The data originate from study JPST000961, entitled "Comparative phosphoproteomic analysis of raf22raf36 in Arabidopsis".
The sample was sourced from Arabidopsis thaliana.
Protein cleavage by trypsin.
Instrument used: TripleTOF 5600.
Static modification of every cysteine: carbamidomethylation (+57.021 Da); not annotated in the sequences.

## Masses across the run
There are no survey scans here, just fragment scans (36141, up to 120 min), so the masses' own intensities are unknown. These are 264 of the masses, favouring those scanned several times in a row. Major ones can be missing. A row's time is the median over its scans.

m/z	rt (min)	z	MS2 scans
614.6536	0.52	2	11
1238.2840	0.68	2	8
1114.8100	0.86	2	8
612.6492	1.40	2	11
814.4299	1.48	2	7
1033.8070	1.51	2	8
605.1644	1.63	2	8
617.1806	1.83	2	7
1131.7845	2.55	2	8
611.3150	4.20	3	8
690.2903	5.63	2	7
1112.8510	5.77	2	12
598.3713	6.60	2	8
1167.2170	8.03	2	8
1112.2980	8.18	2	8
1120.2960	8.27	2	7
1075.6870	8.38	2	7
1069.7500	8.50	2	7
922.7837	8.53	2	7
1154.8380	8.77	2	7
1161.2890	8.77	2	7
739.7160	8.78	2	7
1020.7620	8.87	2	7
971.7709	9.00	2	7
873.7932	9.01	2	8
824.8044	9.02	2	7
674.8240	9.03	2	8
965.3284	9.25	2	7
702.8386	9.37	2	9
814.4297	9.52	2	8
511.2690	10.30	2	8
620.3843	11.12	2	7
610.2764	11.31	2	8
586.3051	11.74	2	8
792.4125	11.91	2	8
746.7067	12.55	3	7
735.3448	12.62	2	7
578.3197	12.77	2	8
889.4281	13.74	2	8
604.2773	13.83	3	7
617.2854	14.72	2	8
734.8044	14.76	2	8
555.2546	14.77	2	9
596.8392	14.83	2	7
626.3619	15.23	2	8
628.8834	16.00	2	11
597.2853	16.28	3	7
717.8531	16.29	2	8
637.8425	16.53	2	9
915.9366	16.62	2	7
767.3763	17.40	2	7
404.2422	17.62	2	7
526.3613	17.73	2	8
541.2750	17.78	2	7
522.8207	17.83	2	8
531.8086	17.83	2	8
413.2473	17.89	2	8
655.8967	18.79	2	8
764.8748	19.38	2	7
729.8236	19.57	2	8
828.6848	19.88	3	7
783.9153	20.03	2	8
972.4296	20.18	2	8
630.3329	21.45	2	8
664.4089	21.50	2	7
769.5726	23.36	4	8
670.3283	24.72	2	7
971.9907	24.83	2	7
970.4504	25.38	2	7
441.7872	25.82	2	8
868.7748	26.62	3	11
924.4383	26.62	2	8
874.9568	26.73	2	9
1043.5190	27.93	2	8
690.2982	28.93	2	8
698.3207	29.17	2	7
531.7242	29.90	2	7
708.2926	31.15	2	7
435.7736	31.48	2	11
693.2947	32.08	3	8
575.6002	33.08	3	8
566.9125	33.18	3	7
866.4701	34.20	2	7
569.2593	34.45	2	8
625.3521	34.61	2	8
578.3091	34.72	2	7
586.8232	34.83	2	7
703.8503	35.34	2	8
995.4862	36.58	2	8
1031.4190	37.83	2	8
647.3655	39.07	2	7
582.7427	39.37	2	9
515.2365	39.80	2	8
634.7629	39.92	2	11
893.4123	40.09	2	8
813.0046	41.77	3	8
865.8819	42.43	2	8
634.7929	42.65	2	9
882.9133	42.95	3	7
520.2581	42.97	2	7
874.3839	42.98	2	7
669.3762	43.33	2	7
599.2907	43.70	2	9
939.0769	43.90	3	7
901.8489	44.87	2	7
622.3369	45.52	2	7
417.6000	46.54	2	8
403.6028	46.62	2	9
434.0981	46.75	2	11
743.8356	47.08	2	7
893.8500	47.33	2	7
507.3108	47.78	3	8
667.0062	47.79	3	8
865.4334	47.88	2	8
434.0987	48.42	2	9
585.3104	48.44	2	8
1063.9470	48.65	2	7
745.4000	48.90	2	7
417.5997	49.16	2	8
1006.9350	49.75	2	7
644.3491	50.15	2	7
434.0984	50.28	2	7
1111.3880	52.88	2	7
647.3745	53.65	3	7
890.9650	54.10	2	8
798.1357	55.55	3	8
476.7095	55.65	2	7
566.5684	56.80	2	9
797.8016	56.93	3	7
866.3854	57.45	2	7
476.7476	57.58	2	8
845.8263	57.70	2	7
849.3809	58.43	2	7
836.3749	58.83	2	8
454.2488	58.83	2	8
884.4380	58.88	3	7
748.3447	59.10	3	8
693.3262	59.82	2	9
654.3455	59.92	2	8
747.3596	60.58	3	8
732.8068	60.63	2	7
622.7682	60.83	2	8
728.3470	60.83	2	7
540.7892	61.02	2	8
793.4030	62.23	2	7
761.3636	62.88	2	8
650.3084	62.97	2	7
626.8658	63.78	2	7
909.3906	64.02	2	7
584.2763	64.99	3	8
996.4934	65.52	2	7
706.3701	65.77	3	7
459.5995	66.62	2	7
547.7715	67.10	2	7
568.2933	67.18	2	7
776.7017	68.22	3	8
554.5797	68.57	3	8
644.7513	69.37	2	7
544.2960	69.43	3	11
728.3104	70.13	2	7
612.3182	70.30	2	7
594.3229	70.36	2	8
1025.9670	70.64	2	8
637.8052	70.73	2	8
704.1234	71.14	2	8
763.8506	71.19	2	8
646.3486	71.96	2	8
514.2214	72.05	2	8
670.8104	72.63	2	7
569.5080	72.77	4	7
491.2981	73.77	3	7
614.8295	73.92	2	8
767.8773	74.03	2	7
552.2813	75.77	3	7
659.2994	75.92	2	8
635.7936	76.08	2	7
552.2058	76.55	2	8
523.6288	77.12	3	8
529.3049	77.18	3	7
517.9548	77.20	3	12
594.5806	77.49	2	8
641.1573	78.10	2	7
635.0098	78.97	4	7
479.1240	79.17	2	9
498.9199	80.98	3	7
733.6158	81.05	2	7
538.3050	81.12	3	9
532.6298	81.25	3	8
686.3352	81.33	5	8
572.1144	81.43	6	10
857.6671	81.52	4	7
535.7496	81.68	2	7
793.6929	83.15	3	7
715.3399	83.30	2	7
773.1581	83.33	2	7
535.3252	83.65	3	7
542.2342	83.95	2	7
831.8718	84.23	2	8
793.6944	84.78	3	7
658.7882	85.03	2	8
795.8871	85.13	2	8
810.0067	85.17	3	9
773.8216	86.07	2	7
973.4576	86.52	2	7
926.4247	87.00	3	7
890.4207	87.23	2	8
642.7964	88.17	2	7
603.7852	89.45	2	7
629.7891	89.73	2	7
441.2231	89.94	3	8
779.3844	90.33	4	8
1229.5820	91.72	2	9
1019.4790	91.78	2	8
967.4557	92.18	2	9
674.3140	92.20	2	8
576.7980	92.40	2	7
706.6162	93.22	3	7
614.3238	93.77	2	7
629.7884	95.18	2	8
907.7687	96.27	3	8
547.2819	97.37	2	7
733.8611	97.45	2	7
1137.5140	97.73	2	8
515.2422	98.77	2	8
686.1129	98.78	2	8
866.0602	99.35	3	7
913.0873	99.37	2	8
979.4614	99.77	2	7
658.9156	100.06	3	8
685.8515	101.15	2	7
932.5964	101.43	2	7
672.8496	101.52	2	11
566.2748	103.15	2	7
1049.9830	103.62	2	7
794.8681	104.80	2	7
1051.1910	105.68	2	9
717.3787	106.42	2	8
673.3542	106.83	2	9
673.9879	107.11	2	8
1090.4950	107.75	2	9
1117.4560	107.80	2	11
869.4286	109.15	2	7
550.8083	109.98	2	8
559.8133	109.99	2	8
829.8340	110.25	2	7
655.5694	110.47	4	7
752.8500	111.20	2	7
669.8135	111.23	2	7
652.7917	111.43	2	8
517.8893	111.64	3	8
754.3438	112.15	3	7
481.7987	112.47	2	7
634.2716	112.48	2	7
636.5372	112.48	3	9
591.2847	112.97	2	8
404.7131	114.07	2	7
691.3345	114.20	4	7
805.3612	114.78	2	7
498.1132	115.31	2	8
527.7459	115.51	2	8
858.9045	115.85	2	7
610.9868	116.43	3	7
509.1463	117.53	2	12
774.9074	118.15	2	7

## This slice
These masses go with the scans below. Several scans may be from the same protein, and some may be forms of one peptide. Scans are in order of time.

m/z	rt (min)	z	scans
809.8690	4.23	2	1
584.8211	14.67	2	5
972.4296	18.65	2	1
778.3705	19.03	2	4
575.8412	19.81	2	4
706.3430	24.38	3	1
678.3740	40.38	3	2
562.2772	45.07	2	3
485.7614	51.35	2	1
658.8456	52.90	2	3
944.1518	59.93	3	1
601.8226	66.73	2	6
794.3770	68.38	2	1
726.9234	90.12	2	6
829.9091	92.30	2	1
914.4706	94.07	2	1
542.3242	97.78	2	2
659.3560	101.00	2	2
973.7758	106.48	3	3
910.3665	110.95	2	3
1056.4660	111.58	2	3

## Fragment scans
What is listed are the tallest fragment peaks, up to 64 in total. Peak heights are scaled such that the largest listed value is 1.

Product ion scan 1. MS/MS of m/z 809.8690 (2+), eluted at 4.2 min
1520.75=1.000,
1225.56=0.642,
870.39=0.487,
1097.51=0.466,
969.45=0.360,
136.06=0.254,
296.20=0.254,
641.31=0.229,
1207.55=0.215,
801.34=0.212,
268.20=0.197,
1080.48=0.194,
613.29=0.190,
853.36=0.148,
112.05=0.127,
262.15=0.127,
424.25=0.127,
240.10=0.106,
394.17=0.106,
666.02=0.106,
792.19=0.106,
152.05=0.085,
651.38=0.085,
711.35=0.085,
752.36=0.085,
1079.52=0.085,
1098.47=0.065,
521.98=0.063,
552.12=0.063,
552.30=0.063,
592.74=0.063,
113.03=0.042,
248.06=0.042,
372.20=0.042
Peak identities:
262.15 y2 +SR
641.31 y5 +NHQ
870.39 y7 +ND
969.45 y8 +V
1097.51 y9 +Q
1225.56 y10 +Q
613.29 y10++
394.17 b3 +S(ph)LI
372.20 y3-H2O
853.36 y7-NH3
1079.52 y9-H2O
1080.48 y9-NH3
1207.55 y10-H2O
296.20 b3-H3PO4
424.25 b4-H3PO4
651.38 b6-H3PO4
Candidate sequences:
1) S(ph)LIQQVNDNHQSR (confident, 99%)
Protein: Protein EARLY FLOWERING 4 (ELF4, O04211)

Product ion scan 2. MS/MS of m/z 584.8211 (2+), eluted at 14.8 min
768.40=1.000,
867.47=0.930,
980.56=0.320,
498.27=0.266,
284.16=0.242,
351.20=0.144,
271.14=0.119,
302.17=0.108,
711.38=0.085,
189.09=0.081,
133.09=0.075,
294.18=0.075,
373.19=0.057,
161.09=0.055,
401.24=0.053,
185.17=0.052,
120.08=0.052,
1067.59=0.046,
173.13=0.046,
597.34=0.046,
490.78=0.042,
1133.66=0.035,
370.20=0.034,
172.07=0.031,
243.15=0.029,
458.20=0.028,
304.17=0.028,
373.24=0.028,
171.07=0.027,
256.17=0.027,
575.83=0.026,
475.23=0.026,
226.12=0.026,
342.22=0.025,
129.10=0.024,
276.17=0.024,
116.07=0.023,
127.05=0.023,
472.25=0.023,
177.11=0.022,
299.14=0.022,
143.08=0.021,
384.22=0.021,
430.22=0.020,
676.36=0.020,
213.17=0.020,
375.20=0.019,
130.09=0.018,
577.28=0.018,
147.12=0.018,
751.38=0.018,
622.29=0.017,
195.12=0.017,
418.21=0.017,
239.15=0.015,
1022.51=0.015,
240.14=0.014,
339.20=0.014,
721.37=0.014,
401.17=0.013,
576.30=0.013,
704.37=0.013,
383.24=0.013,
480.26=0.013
Peak identities: none made
Candidate sequences: unidentified

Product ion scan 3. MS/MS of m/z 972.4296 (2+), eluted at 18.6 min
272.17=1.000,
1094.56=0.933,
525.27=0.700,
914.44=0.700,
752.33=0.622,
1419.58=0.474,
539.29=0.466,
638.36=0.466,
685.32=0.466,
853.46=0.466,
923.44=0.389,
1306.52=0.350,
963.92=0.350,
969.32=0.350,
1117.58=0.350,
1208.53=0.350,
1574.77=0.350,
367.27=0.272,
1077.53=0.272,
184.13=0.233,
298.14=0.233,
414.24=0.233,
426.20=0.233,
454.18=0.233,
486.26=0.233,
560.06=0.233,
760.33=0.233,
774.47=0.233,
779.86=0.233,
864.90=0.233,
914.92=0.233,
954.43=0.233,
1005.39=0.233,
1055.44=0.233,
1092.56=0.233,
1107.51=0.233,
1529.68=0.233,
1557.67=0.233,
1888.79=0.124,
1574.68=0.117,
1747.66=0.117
Peak identities:
272.17 y2 +PR
752.33 y6
1306.52 y11
1419.58 y12 +I
525.27 b5
638.36 b6 +I
1208.53 y11-H3PO4
1094.56 b11-H3PO4
1574.68 b15-H3PO4
923.44 parent-H3PO4++
963.92 parent-NH3++
Candidate sequences:
1) VPEAQITNS(ph)ATPTTT(ph)PR (possible, 40%)
2) VPEAQITNSAT(ph)PTTT(ph)PR (unlikely, 20%)
3) VPEAQIT(ph)NSATPTTT(ph)PR (unlikely, 15%)
The doubt is over which residue is modified.
Protein: SAP domain-containing protein (AXX17_At4g45060, A0A178V0X9), if the peptide is right

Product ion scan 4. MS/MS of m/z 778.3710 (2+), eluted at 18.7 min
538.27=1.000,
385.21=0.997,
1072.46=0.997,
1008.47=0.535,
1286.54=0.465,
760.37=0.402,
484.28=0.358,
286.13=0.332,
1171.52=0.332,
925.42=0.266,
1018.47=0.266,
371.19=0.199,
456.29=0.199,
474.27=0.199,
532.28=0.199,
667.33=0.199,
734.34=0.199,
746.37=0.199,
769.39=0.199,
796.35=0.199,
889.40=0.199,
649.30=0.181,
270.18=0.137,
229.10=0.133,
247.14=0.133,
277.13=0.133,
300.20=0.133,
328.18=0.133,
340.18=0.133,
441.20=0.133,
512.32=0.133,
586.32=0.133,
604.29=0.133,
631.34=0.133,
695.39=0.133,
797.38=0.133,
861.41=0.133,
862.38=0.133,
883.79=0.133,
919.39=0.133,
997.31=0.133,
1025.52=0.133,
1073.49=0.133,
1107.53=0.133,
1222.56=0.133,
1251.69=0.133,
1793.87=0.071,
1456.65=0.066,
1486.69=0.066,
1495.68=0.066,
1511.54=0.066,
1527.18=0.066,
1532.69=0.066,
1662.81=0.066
Peak identities:
538.27 y4
796.35 y6 +EE
1072.46 y8 +FE
1171.52 y9 +V
1286.54 y10 +D
1456.65 y12 +GL
270.18 b3 +VGL
385.21 b4 +D
484.28 b5 +V
631.34 b6 +F
1018.47 b9 +EEE
277.13 y2-NH3
474.27 y4-CH4SO
649.30 y5-H2O
1107.53 y9-CH4SO
1222.56 y10-CH4SO
746.37 parent-CH4SO++
247.14 internal-VF
Candidate sequences:
1) VGLDVFEEEPFM(ox)K (probable, 95%)
Protein: Glycerate dehydrogenase HPR, peroxisomal (HPR, Q9C9W5)

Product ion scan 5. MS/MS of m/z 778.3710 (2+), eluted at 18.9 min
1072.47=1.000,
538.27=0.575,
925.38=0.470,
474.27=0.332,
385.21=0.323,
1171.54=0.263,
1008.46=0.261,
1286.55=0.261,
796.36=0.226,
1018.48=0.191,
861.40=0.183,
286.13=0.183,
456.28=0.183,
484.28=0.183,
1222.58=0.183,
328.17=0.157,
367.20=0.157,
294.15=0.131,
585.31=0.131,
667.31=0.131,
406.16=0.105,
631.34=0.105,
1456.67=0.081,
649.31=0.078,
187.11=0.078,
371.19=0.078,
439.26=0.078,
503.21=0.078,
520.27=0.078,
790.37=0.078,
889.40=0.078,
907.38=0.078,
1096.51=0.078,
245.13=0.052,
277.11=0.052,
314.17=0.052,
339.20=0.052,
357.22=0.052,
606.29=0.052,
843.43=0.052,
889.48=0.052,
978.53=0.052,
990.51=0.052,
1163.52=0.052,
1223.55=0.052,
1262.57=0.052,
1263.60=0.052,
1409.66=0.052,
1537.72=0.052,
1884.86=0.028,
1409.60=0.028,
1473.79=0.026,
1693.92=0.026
Same precursor as scan 4 and at about the same time. Recurring here: scan 4's b6, b9, y4, y6, y8, y9, y10 and y12.
Peak identities:
294.15 y2 +M(ox)K
538.27 y4 +PF
667.31 y5 +E
796.36 y6 +E
925.38 y7 +E
1072.47 y8 +F
1171.54 y9 +V
1286.55 y10 +D
1456.67 y12 +GL
385.21 b4
484.28 b5 +V
631.34 b6 +F
1018.48 b9 +EEE
1262.57 b11 +PF
474.27 y4-CH4SO
649.31 y5-H2O
861.40 y7-CH4SO
907.38 y7-H2O
1008.46 y8-CH4SO
367.20 b4-H2O
245.13 internal-PF
406.16 internal-FEE
Candidate sequences:
1) VGLDVFEEEPFM(ox)K (confident, 99%)
Protein: Glycerate dehydrogenase HPR, peroxisomal (HPR, Q9C9W5)

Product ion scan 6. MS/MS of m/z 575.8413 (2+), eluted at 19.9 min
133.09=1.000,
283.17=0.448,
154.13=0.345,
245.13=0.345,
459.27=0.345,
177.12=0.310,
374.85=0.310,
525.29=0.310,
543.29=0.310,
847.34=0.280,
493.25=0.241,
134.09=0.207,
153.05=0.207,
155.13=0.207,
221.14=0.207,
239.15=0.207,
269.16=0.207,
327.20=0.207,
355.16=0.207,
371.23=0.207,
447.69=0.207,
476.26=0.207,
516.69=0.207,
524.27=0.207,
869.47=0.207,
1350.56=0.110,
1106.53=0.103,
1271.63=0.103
Peak identities: none made
Candidate sequences: unidentified

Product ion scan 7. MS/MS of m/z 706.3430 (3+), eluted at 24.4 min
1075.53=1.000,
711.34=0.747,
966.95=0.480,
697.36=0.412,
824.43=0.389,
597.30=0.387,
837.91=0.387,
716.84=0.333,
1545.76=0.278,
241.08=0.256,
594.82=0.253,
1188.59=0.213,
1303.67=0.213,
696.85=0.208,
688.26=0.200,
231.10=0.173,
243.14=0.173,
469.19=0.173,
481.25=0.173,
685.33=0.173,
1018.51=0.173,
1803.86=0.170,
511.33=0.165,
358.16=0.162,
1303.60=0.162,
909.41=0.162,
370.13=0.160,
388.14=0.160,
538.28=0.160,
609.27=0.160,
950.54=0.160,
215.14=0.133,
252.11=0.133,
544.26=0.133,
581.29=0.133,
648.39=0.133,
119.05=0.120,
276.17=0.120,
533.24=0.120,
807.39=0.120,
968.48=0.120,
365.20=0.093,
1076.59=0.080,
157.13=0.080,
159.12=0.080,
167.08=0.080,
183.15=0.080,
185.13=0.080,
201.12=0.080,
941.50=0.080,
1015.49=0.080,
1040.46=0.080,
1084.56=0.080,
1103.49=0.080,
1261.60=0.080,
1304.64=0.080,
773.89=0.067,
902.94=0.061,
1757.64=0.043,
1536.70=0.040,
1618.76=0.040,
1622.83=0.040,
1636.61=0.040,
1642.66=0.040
Peak identities:
597.30 y5
711.34 y6 +N
824.43 y7 +L
481.25 y8++ +H
1018.51 y9 +G
1075.53 y10 +G
1188.59 y11 +I
594.82 y11++
716.84 y13++ +ED
1545.76 y14 +I
837.91 y15++ +E
1803.86 y16 +E
966.95 y17++ +E
185.13 b2 +AL
807.39 y7-NH3
157.13 a2
358.16 internal-IED
Candidate sequences:
1) ALEEEIEDIGGHLNAYTSR (confident, 99%)
Protein: Probable mitochondrial-processing peptidase subunit beta, mitochondrial (MPPbeta, Q42290)

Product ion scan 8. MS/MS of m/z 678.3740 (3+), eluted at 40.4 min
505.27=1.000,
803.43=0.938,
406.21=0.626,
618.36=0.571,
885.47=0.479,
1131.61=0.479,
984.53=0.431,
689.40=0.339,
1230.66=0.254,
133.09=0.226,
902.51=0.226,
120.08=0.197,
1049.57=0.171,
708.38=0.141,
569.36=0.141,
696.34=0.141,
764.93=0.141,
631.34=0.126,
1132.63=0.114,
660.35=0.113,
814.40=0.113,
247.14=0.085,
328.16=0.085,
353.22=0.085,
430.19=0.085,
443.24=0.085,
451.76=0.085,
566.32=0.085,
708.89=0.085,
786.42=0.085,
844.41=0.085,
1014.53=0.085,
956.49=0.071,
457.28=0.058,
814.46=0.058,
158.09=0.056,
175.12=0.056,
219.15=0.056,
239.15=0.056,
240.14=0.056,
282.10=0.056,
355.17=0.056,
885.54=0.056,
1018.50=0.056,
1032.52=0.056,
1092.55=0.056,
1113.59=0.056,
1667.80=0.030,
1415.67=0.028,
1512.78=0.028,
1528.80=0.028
Peak identities:
175.12 y1 +R
406.21 y4 +SSG
505.27 y5 +V
618.36 y6 +L
689.40 y7 +A
803.43 y8 +N
902.51 y9 +V
451.76 y9++
1049.57 y10 +F
569.36 b5
885.47 b8 +SND
443.24 b8++
984.53 b9 +V
1131.61 b10 +F
1230.66 b11 +V
708.38 b13++ +NA
764.93 b14++ +L
814.46 b15++ +V
158.09 y1-NH3
786.42 y8-NH3
566.32 y11-NH3++
1113.59 b10-H2O
219.15 internal-VF-CO
247.14 internal-VF
120.08 immonium F
Candidate sequences:
1) KLDVLSNDVFVNALVSSGR (confident, 99%)
Protein: Fructose-1,6-bisphosphatase, cytosolic (CYFBP, Q9MA79)

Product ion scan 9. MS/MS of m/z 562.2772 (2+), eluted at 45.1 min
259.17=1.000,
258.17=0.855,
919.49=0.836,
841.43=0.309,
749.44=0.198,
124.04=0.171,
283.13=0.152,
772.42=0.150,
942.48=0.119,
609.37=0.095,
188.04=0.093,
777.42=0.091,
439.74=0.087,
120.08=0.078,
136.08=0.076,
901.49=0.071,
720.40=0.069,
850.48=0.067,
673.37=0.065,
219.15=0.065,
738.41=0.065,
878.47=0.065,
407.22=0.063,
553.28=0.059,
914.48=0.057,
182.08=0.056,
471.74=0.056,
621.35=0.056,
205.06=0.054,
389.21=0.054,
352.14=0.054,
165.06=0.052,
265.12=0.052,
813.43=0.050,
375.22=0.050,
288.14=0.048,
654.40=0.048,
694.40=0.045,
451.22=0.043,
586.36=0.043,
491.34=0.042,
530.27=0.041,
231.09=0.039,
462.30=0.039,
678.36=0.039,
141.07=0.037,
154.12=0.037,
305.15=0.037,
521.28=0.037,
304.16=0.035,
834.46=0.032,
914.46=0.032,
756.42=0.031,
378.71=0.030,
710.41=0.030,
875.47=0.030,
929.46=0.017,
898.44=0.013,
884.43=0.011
Peak identities:
182.08 y1 +Y
283.13 y2 +T
673.37 y5 +K(me3)GY
772.42 y6 +V
919.49 y7 +F
205.06 b2 +GM(ox)
352.14 b3 +F
621.35 b5 +VK(me3)
678.36 b6 +G
841.43 b7 +Y
942.48 b8 +T
471.74 b8++
265.12 y2-H2O
901.49 y7-H2O
141.07 b2-CH4SO
288.14 b3-CH4SO
914.48 a8
553.28 parent-H2O++
120.08 immonium F
136.08 immonium Y
Candidate sequences:
1) GM(ox)FVK(me3)GYTY (probable, 90%)
Protein: Fructose-bisphosphate aldolase 2, chloroplastic (FBA2, Q944G9) (or a close relative)

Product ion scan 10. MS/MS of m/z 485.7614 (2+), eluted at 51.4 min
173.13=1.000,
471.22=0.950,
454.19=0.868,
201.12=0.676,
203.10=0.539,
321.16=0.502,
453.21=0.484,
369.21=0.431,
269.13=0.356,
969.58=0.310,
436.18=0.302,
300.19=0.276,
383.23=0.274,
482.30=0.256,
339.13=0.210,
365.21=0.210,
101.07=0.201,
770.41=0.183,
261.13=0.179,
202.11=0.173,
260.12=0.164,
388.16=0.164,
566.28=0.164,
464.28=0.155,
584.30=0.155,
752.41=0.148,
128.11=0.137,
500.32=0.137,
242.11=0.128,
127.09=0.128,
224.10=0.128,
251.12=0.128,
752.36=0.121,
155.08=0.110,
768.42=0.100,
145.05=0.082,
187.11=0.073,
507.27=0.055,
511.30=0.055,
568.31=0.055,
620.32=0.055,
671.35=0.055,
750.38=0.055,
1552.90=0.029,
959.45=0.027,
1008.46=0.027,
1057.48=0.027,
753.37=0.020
Peak identities:
203.10 y2 +PS
260.12 y3 +G
471.22 y5 +PN
584.30 y6 +I
671.35 y7 +S
770.41 y8 +V
201.12 b2 +TV
300.19 b3 +V
500.32 b5 +SI
768.42 b8 +PNG
242.11 y3-H2O
453.21 y5-H2O
454.19 y5-NH3
753.37 y8-NH3
369.21 b4-H2O
482.30 b5-H2O
173.13 a2
155.08 internal-GP
269.13 internal-PNG
Candidate sequences:
1) TVVSIPNGPS (confident, 99%)
Protein: Fructose-bisphosphate aldolase 2, chloroplastic (FBA2, Q944G9) (or a close relative)

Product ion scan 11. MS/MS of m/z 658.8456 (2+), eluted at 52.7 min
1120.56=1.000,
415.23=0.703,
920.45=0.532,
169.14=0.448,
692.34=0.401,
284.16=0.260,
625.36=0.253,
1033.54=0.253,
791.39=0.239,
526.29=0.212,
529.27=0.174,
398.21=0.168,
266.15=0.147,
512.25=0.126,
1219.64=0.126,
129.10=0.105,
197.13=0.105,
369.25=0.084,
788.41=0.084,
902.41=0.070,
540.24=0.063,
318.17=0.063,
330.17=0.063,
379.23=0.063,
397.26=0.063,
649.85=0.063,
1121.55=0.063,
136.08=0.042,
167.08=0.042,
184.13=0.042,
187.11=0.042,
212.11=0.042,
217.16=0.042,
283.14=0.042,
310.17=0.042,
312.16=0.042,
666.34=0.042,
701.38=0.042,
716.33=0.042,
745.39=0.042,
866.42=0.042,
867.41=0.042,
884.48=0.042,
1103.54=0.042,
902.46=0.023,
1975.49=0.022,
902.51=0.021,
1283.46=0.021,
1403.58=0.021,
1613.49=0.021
Peak identities:
318.17 y3 +NGK
415.23 y4 +P
529.27 y5 +N
692.34 y6 +Y
791.39 y7 +V
920.45 y8 +E
1033.54 y9 +I
1120.56 y10 +S
1219.64 y11 +V
197.13 b2 +PV
284.16 b3 +S
526.29 b5 +IE
625.36 b6 +V
788.41 b7 +Y
902.46 b8 +N
398.21 y4-NH3
512.25 y5-NH3
1103.54 y10-NH3
266.15 b3-H2O
379.23 b4-H2O
169.14 a2
649.85 parent-H2O++
312.16 internal-SIE-H2O
330.17 internal-SIE
Candidate sequences:
1) PVSIEVYNPNGK (confident, 99%)
Protein: Glycerate dehydrogenase HPR, peroxisomal (HPR, Q9C9W5)

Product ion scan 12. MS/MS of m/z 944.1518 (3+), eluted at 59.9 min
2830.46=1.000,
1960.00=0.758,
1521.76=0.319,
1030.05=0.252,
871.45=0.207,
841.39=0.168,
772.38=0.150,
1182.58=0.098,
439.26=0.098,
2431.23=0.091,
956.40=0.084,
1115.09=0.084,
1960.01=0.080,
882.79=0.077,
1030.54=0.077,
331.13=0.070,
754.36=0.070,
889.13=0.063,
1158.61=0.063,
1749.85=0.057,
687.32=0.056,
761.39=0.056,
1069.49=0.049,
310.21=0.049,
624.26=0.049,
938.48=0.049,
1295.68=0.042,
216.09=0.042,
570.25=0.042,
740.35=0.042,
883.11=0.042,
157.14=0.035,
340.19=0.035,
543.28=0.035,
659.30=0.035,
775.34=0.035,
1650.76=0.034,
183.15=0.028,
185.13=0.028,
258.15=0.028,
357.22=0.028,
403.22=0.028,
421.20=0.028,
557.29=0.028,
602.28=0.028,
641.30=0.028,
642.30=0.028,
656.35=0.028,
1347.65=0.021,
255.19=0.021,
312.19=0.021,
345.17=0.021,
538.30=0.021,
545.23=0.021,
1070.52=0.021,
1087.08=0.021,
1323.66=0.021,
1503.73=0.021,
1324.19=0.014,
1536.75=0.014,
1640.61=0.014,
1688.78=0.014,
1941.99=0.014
Peak identities:
841.39 y7
421.20 y7++
956.40 y8 +D
1069.49 y9 +L
1182.58 y10 +L
1295.68 y11 +I
1521.76 y13 +PE
761.39 y13++
1749.85 y15 +VE
1960.00 y17 +PI
1030.05 y18++ +V
1115.09 y20++ +GL
1158.61 y21++ +S
2431.23 y22 +D
1323.66 y24++ +SQ
185.13 b2 +AI
602.28 b6
659.30 b7 +G
772.38 b8 +L
871.45 b9 +V
1503.73 y13-H2O
1941.99 y17-H2O
641.30 b7-H2O
754.36 b8-H2O
157.14 a2
938.48 parent-NH3+++
2830.46 parent
258.15 internal-SGL
310.21 internal-LVP
357.22 internal-SGLV
Candidate sequences:
1) AISQDSGLVPIVEPEILLDGEHDIDR (confident, 99%)
Protein: Fructose-bisphosphate aldolase 2, chloroplastic (FBA2, Q944G9)

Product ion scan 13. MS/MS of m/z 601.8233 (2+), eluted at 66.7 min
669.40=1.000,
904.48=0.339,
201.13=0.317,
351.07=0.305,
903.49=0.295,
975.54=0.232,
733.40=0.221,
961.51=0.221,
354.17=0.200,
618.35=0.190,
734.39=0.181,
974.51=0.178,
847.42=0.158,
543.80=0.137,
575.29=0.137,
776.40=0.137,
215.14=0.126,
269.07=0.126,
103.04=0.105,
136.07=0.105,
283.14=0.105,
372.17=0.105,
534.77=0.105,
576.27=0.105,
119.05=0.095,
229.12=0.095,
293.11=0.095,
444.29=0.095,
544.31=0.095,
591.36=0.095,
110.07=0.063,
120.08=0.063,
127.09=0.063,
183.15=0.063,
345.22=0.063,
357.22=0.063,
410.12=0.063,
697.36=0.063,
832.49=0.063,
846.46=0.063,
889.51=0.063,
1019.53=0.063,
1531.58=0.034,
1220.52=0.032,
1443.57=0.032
Peak identities:
345.22 y3 +VAR
444.29 y4 +V
618.35 y6 +SS
846.46 y8 +LD
903.49 y9 +G
974.51 y10 +A
544.31 y11++ +I
229.12 b2 +DI
Candidate sequences:
1) DIAGLDSSVVAR (confident, 99%)
Protein: SAP domain-containing protein (AXX17_At4g45060, A0A178V0X9)

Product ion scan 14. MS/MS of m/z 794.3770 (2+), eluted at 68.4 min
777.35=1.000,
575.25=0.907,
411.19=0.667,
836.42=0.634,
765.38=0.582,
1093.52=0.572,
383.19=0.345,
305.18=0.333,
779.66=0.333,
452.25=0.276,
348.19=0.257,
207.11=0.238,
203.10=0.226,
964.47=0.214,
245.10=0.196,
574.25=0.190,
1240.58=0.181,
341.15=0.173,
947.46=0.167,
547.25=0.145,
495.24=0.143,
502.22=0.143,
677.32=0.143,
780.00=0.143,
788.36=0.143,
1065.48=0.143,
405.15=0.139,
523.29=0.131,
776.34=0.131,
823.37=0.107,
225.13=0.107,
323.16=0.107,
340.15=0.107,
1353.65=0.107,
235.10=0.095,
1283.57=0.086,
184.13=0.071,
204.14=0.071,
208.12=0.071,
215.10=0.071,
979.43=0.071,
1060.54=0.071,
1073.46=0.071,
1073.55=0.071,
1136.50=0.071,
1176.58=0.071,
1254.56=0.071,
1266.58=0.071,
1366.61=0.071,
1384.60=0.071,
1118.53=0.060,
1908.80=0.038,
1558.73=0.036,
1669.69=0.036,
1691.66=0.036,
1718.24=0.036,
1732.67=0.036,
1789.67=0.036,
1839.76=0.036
Peak identities:
204.14 y2 +GK
305.18 y3 +T
452.25 y4 +F
523.29 y5 +A
765.38 y8 +GGQ
383.19 y8++
836.42 y9 +A
964.47 y10 +Q
1093.52 y11 +E
1240.58 y12 +M(ox)
1353.65 y13 +L
677.32 y13++
235.10 b2 +SF
348.19 b3 +L
495.24 b4 +M(ox)
823.37 b7 +EQA
1065.48 b10 +GGQ
1136.50 b11 +A
1283.57 b12 +F
1384.60 b13 +T
947.46 y10-NH3
1366.61 b13-H2O
207.11 a2
Candidate sequences:
1) SFLM(ox)EQAGGQAFTGK (confident, 99%)
Protein: Fructose-1,6-bisphosphatase, cytosolic (CYFBP, Q9MA79)

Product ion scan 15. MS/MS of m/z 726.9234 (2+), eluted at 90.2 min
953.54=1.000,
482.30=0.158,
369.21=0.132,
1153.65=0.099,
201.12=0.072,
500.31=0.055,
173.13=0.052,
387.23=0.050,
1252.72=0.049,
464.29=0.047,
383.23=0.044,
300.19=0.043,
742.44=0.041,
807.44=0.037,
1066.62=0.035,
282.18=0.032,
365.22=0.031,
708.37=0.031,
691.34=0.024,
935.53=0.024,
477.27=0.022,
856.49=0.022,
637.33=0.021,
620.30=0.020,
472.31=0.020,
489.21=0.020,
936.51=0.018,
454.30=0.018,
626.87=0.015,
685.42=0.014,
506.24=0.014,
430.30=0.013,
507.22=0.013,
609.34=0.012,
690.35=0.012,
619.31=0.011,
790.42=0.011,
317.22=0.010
Relative to scan 10, this peptide measures about 482.32 Da heavier. The peaks in common include scan 10's b2, b3 and b5. Moved by the same mass: scan 10's y2 to 685.42 (y7 here), y3 to 742.44 (y8 here), y5 to 953.54 (y10 here), y6 to 1066.62 (y11 here), y7 to 1153.65 (y12 here).
Peak identities:
317.22 y3 +AVK
430.30 y4 +L
685.42 y7 +PSA
742.44 y8 +G
856.49 y9 +N
953.54 y10 +P
477.27 y10++
1066.62 y11 +I
1153.65 y12 +S
1252.72 y13 +V
626.87 y13++
201.12 b2 +TV
300.19 b3 +V
387.23 b4 +S
500.31 b5 +I
935.53 y10-H2O
936.51 y10-NH3
282.18 b3-H2O
369.21 b4-H2O
482.30 b5-H2O
173.13 a2
472.31 a5
Candidate sequences:
1) TVVSIPNGPSALAVK (confident, 99%)
Protein: Fructose-bisphosphate aldolase 2, chloroplastic (FBA2, Q944G9) (or a close relative)

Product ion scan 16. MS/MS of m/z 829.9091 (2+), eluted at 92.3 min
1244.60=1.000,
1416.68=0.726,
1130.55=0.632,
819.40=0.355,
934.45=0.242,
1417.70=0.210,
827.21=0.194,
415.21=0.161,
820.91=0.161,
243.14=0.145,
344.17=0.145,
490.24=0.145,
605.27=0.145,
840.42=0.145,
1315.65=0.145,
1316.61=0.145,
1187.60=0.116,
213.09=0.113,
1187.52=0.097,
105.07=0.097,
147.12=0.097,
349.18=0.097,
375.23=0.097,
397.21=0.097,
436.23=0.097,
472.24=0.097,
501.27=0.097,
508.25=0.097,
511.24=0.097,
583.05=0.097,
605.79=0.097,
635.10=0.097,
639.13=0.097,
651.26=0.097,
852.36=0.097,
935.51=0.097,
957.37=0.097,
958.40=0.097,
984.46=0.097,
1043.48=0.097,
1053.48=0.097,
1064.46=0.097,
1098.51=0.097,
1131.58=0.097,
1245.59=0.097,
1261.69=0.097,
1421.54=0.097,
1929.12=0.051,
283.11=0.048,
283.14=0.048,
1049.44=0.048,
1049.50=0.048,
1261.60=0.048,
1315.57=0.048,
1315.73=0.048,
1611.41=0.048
Peak identities:
375.23 y3 +LDK
490.24 y4 +D
819.40 y7 +LTD
934.45 y8 +D
1130.55 y10 +PV
1187.60 y11 +G
1244.60 y12 +G
1315.65 y13 +A
1416.68 y14 +T
243.14 b2 +LE
472.24 b5 +TAG
840.42 b9
508.25 y9-H2O++
397.21 b4-H2O
511.24 b6-H2O
820.91 parent-H2O++
Candidate sequences:
1) LETAGGPVDLTDDLDK (confident, 99%)
Protein: Plastid-lipid-associated protein 6, chloroplastic (PAP6, Q9LW57)

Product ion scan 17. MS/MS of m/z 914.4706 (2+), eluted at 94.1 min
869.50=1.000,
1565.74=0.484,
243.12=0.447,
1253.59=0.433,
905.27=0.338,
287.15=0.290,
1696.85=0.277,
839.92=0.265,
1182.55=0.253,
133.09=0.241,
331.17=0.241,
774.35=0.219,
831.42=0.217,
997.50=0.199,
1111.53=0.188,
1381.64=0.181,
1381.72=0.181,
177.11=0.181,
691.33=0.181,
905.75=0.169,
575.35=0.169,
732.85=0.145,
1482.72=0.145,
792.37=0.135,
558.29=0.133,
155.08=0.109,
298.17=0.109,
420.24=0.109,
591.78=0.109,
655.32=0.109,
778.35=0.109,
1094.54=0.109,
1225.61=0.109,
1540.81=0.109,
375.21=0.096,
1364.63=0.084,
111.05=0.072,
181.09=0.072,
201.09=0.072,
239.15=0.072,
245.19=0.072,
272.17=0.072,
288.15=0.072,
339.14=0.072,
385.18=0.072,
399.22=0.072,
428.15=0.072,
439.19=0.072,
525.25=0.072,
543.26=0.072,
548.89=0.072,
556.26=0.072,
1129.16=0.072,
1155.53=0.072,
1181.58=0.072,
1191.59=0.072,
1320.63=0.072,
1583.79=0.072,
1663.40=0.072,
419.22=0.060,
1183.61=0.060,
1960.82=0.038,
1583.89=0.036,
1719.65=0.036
Peak identities:
245.19 y2 +LL
575.35 y5 +QTT
1540.81 y15
558.29 b5
997.50 b9
1111.53 b10 +N
556.26 b10++
1182.55 b11 +A
591.78 b11++
1253.59 b12 +A
1381.64 b13 +Q
691.33 b13++
1482.72 b14 +T
792.37 b15++ +T
1696.85 b16 +L
1364.63 b13-NH3
732.85 b14-H2O++
1565.74 b15-H2O
839.92 b16-H2O++
1225.61 a12
Candidate sequences:
1) TWGGRPENVNAAQTTLL (confident, 99%)
Protein: Fructose-bisphosphate aldolase 2, chloroplastic (FBA2, Q944G9)

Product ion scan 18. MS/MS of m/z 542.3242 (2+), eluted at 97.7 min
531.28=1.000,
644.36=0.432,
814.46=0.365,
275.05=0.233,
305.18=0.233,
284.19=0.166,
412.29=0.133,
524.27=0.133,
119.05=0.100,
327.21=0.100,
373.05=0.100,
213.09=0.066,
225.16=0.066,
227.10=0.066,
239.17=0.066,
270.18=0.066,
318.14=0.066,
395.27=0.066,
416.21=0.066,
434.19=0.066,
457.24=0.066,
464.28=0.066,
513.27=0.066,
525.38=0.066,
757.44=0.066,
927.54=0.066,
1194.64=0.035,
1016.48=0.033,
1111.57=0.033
Peak identities:
305.18 y3 +TGK
531.28 y5 +PE
644.36 y6 +I
757.44 y7 +L
814.46 y8 +G
927.54 y9 +L
464.28 y9++
270.18 b3 +GVL
416.21 y4-H2O
513.27 y5-H2O
284.19 internal-LGL
Candidate sequences:
1) GVLGLIPETGK (confident, 99%)
Protein: Reactive Intermediate Deaminase A, chloroplastic (RIDA, Q94JQ4)

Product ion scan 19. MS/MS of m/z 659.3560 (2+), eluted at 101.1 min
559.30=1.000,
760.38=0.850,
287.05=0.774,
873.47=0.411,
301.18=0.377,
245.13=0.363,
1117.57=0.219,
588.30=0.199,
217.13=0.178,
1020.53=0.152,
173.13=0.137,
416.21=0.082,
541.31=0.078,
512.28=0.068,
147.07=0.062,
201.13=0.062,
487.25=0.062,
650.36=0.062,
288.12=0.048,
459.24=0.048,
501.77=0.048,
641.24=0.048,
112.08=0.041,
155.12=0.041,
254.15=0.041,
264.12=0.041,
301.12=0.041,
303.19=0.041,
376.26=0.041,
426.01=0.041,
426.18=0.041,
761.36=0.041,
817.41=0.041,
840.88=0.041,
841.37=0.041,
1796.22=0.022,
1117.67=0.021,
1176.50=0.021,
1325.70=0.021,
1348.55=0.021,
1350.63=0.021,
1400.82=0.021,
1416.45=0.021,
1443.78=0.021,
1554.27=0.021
Peak identities:
301.18 y3 +GPK
416.21 y4 +D
487.25 y5 +A
588.30 y6 +T
760.38 y8 +TA
873.47 y9 +I
1020.53 y10 +F
1117.57 y11 +P
559.30 y11++
501.77 y10-H2O++
173.13 a2
650.36 parent-H2O++
217.13 internal-PF-CO
245.13 internal-PF
Candidate sequences:
1) SLPFITATADGPK (confident, 99%)
Protein: Heat shock 70 kDa protein 7, chloroplastic (HSP70-7, Q9LTX9) (or a close relative)

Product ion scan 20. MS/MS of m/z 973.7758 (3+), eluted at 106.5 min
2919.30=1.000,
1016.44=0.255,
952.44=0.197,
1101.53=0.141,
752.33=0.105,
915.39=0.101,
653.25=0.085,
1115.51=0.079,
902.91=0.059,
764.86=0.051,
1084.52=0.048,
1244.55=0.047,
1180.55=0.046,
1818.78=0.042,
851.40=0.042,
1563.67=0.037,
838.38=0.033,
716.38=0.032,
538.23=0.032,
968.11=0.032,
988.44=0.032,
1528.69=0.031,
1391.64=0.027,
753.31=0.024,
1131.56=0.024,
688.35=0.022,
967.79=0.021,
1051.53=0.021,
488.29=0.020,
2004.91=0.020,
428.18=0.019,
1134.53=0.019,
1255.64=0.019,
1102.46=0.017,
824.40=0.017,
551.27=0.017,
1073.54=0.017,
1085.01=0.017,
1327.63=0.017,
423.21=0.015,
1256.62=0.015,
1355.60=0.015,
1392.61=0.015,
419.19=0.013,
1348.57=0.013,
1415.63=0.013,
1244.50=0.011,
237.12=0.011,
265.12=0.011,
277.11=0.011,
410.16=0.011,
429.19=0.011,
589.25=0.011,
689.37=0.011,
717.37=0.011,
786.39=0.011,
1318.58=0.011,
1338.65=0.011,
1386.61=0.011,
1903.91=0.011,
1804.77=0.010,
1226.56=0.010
Peak identities:
538.23 y4
653.25 y5 +D
752.33 y6 +V
915.39 y7 +Y
1016.44 y8 +T
1115.51 y9 +V
1244.55 y10 +E
1391.64 y11 +F
1563.67 y13 +GD
1818.78 y16 +PGT
1102.46 y20++
1180.55 y21++ +R
716.38 b6
1101.53 b10
551.27 b10++
1528.69 b15
764.86 b15++
838.38 b16++ +F
902.91 b17++ +E
1903.91 b18 +V
952.44 b18++
2004.91 b19 +T
1226.56 y10-H2O
1084.52 b10-NH3
1338.65 b13-H2O
1073.54 a10
968.11 parent-NH3+++
2919.30 parent
428.18 internal-PGTGD
Candidate sequences:
1) LPDSFRPSSNPGTGDFEVTYVDDTM(ox)R (probable, 90%)
Protein: Plastid-lipid-associated protein 6, chloroplastic (PAP6, Q9LW57)

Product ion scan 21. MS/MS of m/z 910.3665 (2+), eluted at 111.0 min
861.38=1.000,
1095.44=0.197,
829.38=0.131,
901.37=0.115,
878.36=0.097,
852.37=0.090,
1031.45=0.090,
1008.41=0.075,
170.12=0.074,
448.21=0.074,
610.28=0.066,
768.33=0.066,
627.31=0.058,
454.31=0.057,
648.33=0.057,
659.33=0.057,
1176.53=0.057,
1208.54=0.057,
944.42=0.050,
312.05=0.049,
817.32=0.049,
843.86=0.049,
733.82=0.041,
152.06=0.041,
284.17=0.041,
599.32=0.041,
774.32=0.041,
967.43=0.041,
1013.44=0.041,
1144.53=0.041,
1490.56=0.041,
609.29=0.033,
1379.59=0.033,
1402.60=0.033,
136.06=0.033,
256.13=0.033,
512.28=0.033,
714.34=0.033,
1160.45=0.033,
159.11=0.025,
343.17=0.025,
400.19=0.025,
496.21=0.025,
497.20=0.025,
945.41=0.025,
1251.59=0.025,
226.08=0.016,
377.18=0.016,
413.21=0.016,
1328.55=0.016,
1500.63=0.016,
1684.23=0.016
Peak identities:
284.17 y2 +HK
512.28 y4 +VE
659.33 y5 +M(ox)
1008.41 y8 +SM(ox)D
1095.44 y9 +S
1208.54 y10 +L
1379.59 y12 +GN
733.82 y13++ +S
817.32 y14++ +S(ph)
944.42 y8-CH4SO
1031.45 y9-CH4SO
1144.53 y10-CH4SO
768.33 y14-H3PO4++
256.13 b3-H3PO4
343.17 b4-H3PO4
400.19 b5-H3PO4
627.31 b7-H3PO4
714.34 b8-H3PO4
159.11 a2
861.38 parent-H3PO4++
878.36 parent-CH4SO++
901.37 parent-H2O++
Candidate sequences:
1) SVS(ph)SGNLSSM(ox)DM(ox)VEHK (probable, 90%)
2) SVSS(ph)GNLSSM(ox)DM(ox)VEHK (unlikely, 10%)
The doubt is over which residue is modified.
Protein: CCT motif family protein (At4g27900, Q9SUE8)

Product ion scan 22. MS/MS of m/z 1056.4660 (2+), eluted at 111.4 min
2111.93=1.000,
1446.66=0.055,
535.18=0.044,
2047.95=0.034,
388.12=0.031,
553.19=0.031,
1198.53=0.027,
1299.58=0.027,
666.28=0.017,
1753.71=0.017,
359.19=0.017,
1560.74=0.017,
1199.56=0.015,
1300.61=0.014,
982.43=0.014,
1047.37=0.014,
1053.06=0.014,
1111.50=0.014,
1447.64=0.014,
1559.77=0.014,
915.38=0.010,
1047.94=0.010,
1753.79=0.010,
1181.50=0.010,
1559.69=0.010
Peak identities:
359.19 y3 +PDK
1111.50 y10
1198.53 y11 +S
1299.58 y12 +T
1446.66 y13 +F
553.19 b4
666.28 b5 +L
1559.69 b13
1753.71 b15 +GH
1181.50 y11-NH3
388.12 b3-H2O
535.18 b4-H2O
1047.94 parent-NH3++
2111.93 parent
Candidate sequences:
1) (ac)-M(ox)ESFLFTSESVNEGHPDK (probable, 90%)
Protein: S-adenosylmethionine synthase 4 (METK4, Q9LUT2)

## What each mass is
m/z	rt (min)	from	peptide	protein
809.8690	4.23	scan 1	S(ph)LIQQVNDNHQSR	ELF4
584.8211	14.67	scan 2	not assigned	-
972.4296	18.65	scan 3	VPEAQITNS(ph)ATPTTT(ph)PR (only a guess)	SAP domain-containing protein (A0A178V0X9), if the peptide is right
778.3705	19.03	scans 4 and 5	VGLDVFEEEPFM(ox)K	HPR
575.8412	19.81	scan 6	not assigned	-
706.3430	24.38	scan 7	ALEEEIEDIGGHLNAYTSR	MPPbeta
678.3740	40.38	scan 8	KLDVLSNDVFVNALVSSGR	CYFBP
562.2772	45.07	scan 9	GM(ox)FVK(me3)GYTY	FBA2 (or a close relative)
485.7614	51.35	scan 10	TVVSIPNGPS	FBA2 (or a close relative)
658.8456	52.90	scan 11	PVSIEVYNPNGK	HPR
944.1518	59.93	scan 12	AISQDSGLVPIVEPEILLDGEHDIDR	FBA2
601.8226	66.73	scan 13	DIAGLDSSVVAR	SAP domain-containing protein (A0A178V0X9)
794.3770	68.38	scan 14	SFLM(ox)EQAGGQAFTGK	CYFBP
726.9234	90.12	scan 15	TVVSIPNGPSALAVK	FBA2 (or a close relative)
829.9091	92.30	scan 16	LETAGGPVDLTDDLDK	PAP6
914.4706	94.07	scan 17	TWGGRPENVNAAQTTLL	FBA2
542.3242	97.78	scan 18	GVLGLIPETGK	RIDA
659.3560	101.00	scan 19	SLPFITATADGPK	HSP70-7 (or a close relative)
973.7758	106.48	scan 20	LPDSFRPSSNPGTGDFEVTYVDDTM(ox)R	PAP6
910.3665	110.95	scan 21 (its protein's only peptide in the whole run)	SVS(ph)SGNLSSM(ox)DM(ox)VEHK (site uncertain)	CCT motif family protein (Q9SUE8) (rests on one peptide)
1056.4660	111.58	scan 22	(ac)-M(ox)ESFLFTSESVNEGHPDK	METK4

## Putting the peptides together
- Scans 4, 5 and 11: 2 peptides of Glycerate dehydrogenase HPR, peroxisomal (HPR, Q9C9W5). These scans cover residues 4-15 and 294-306 of its 386 residues.
- Scans 8 and 14: 2 peptides of Fructose-1,6-bisphosphatase, cytosolic (CYFBP, Q9MA79). These scans cover residues 75-93 and 288-302 of its 341 residues.
- Scans 9, 10, 12, 15 and 17: 5 peptides of Fructose-bisphosphate aldolase 2, chloroplastic (FBA2, Q944G9). These scans cover residues 188-202, 213-238, 348-364 and 390-398 of its 398 residues. 3 of the peptides could also come from a close relative.
- Scans 16 and 20: 2 peptides of Plastid-lipid-associated protein 6, chloroplastic (PAP6, Q9LW57). These scans cover residues 119-134 and 244-269 of its 284 residues.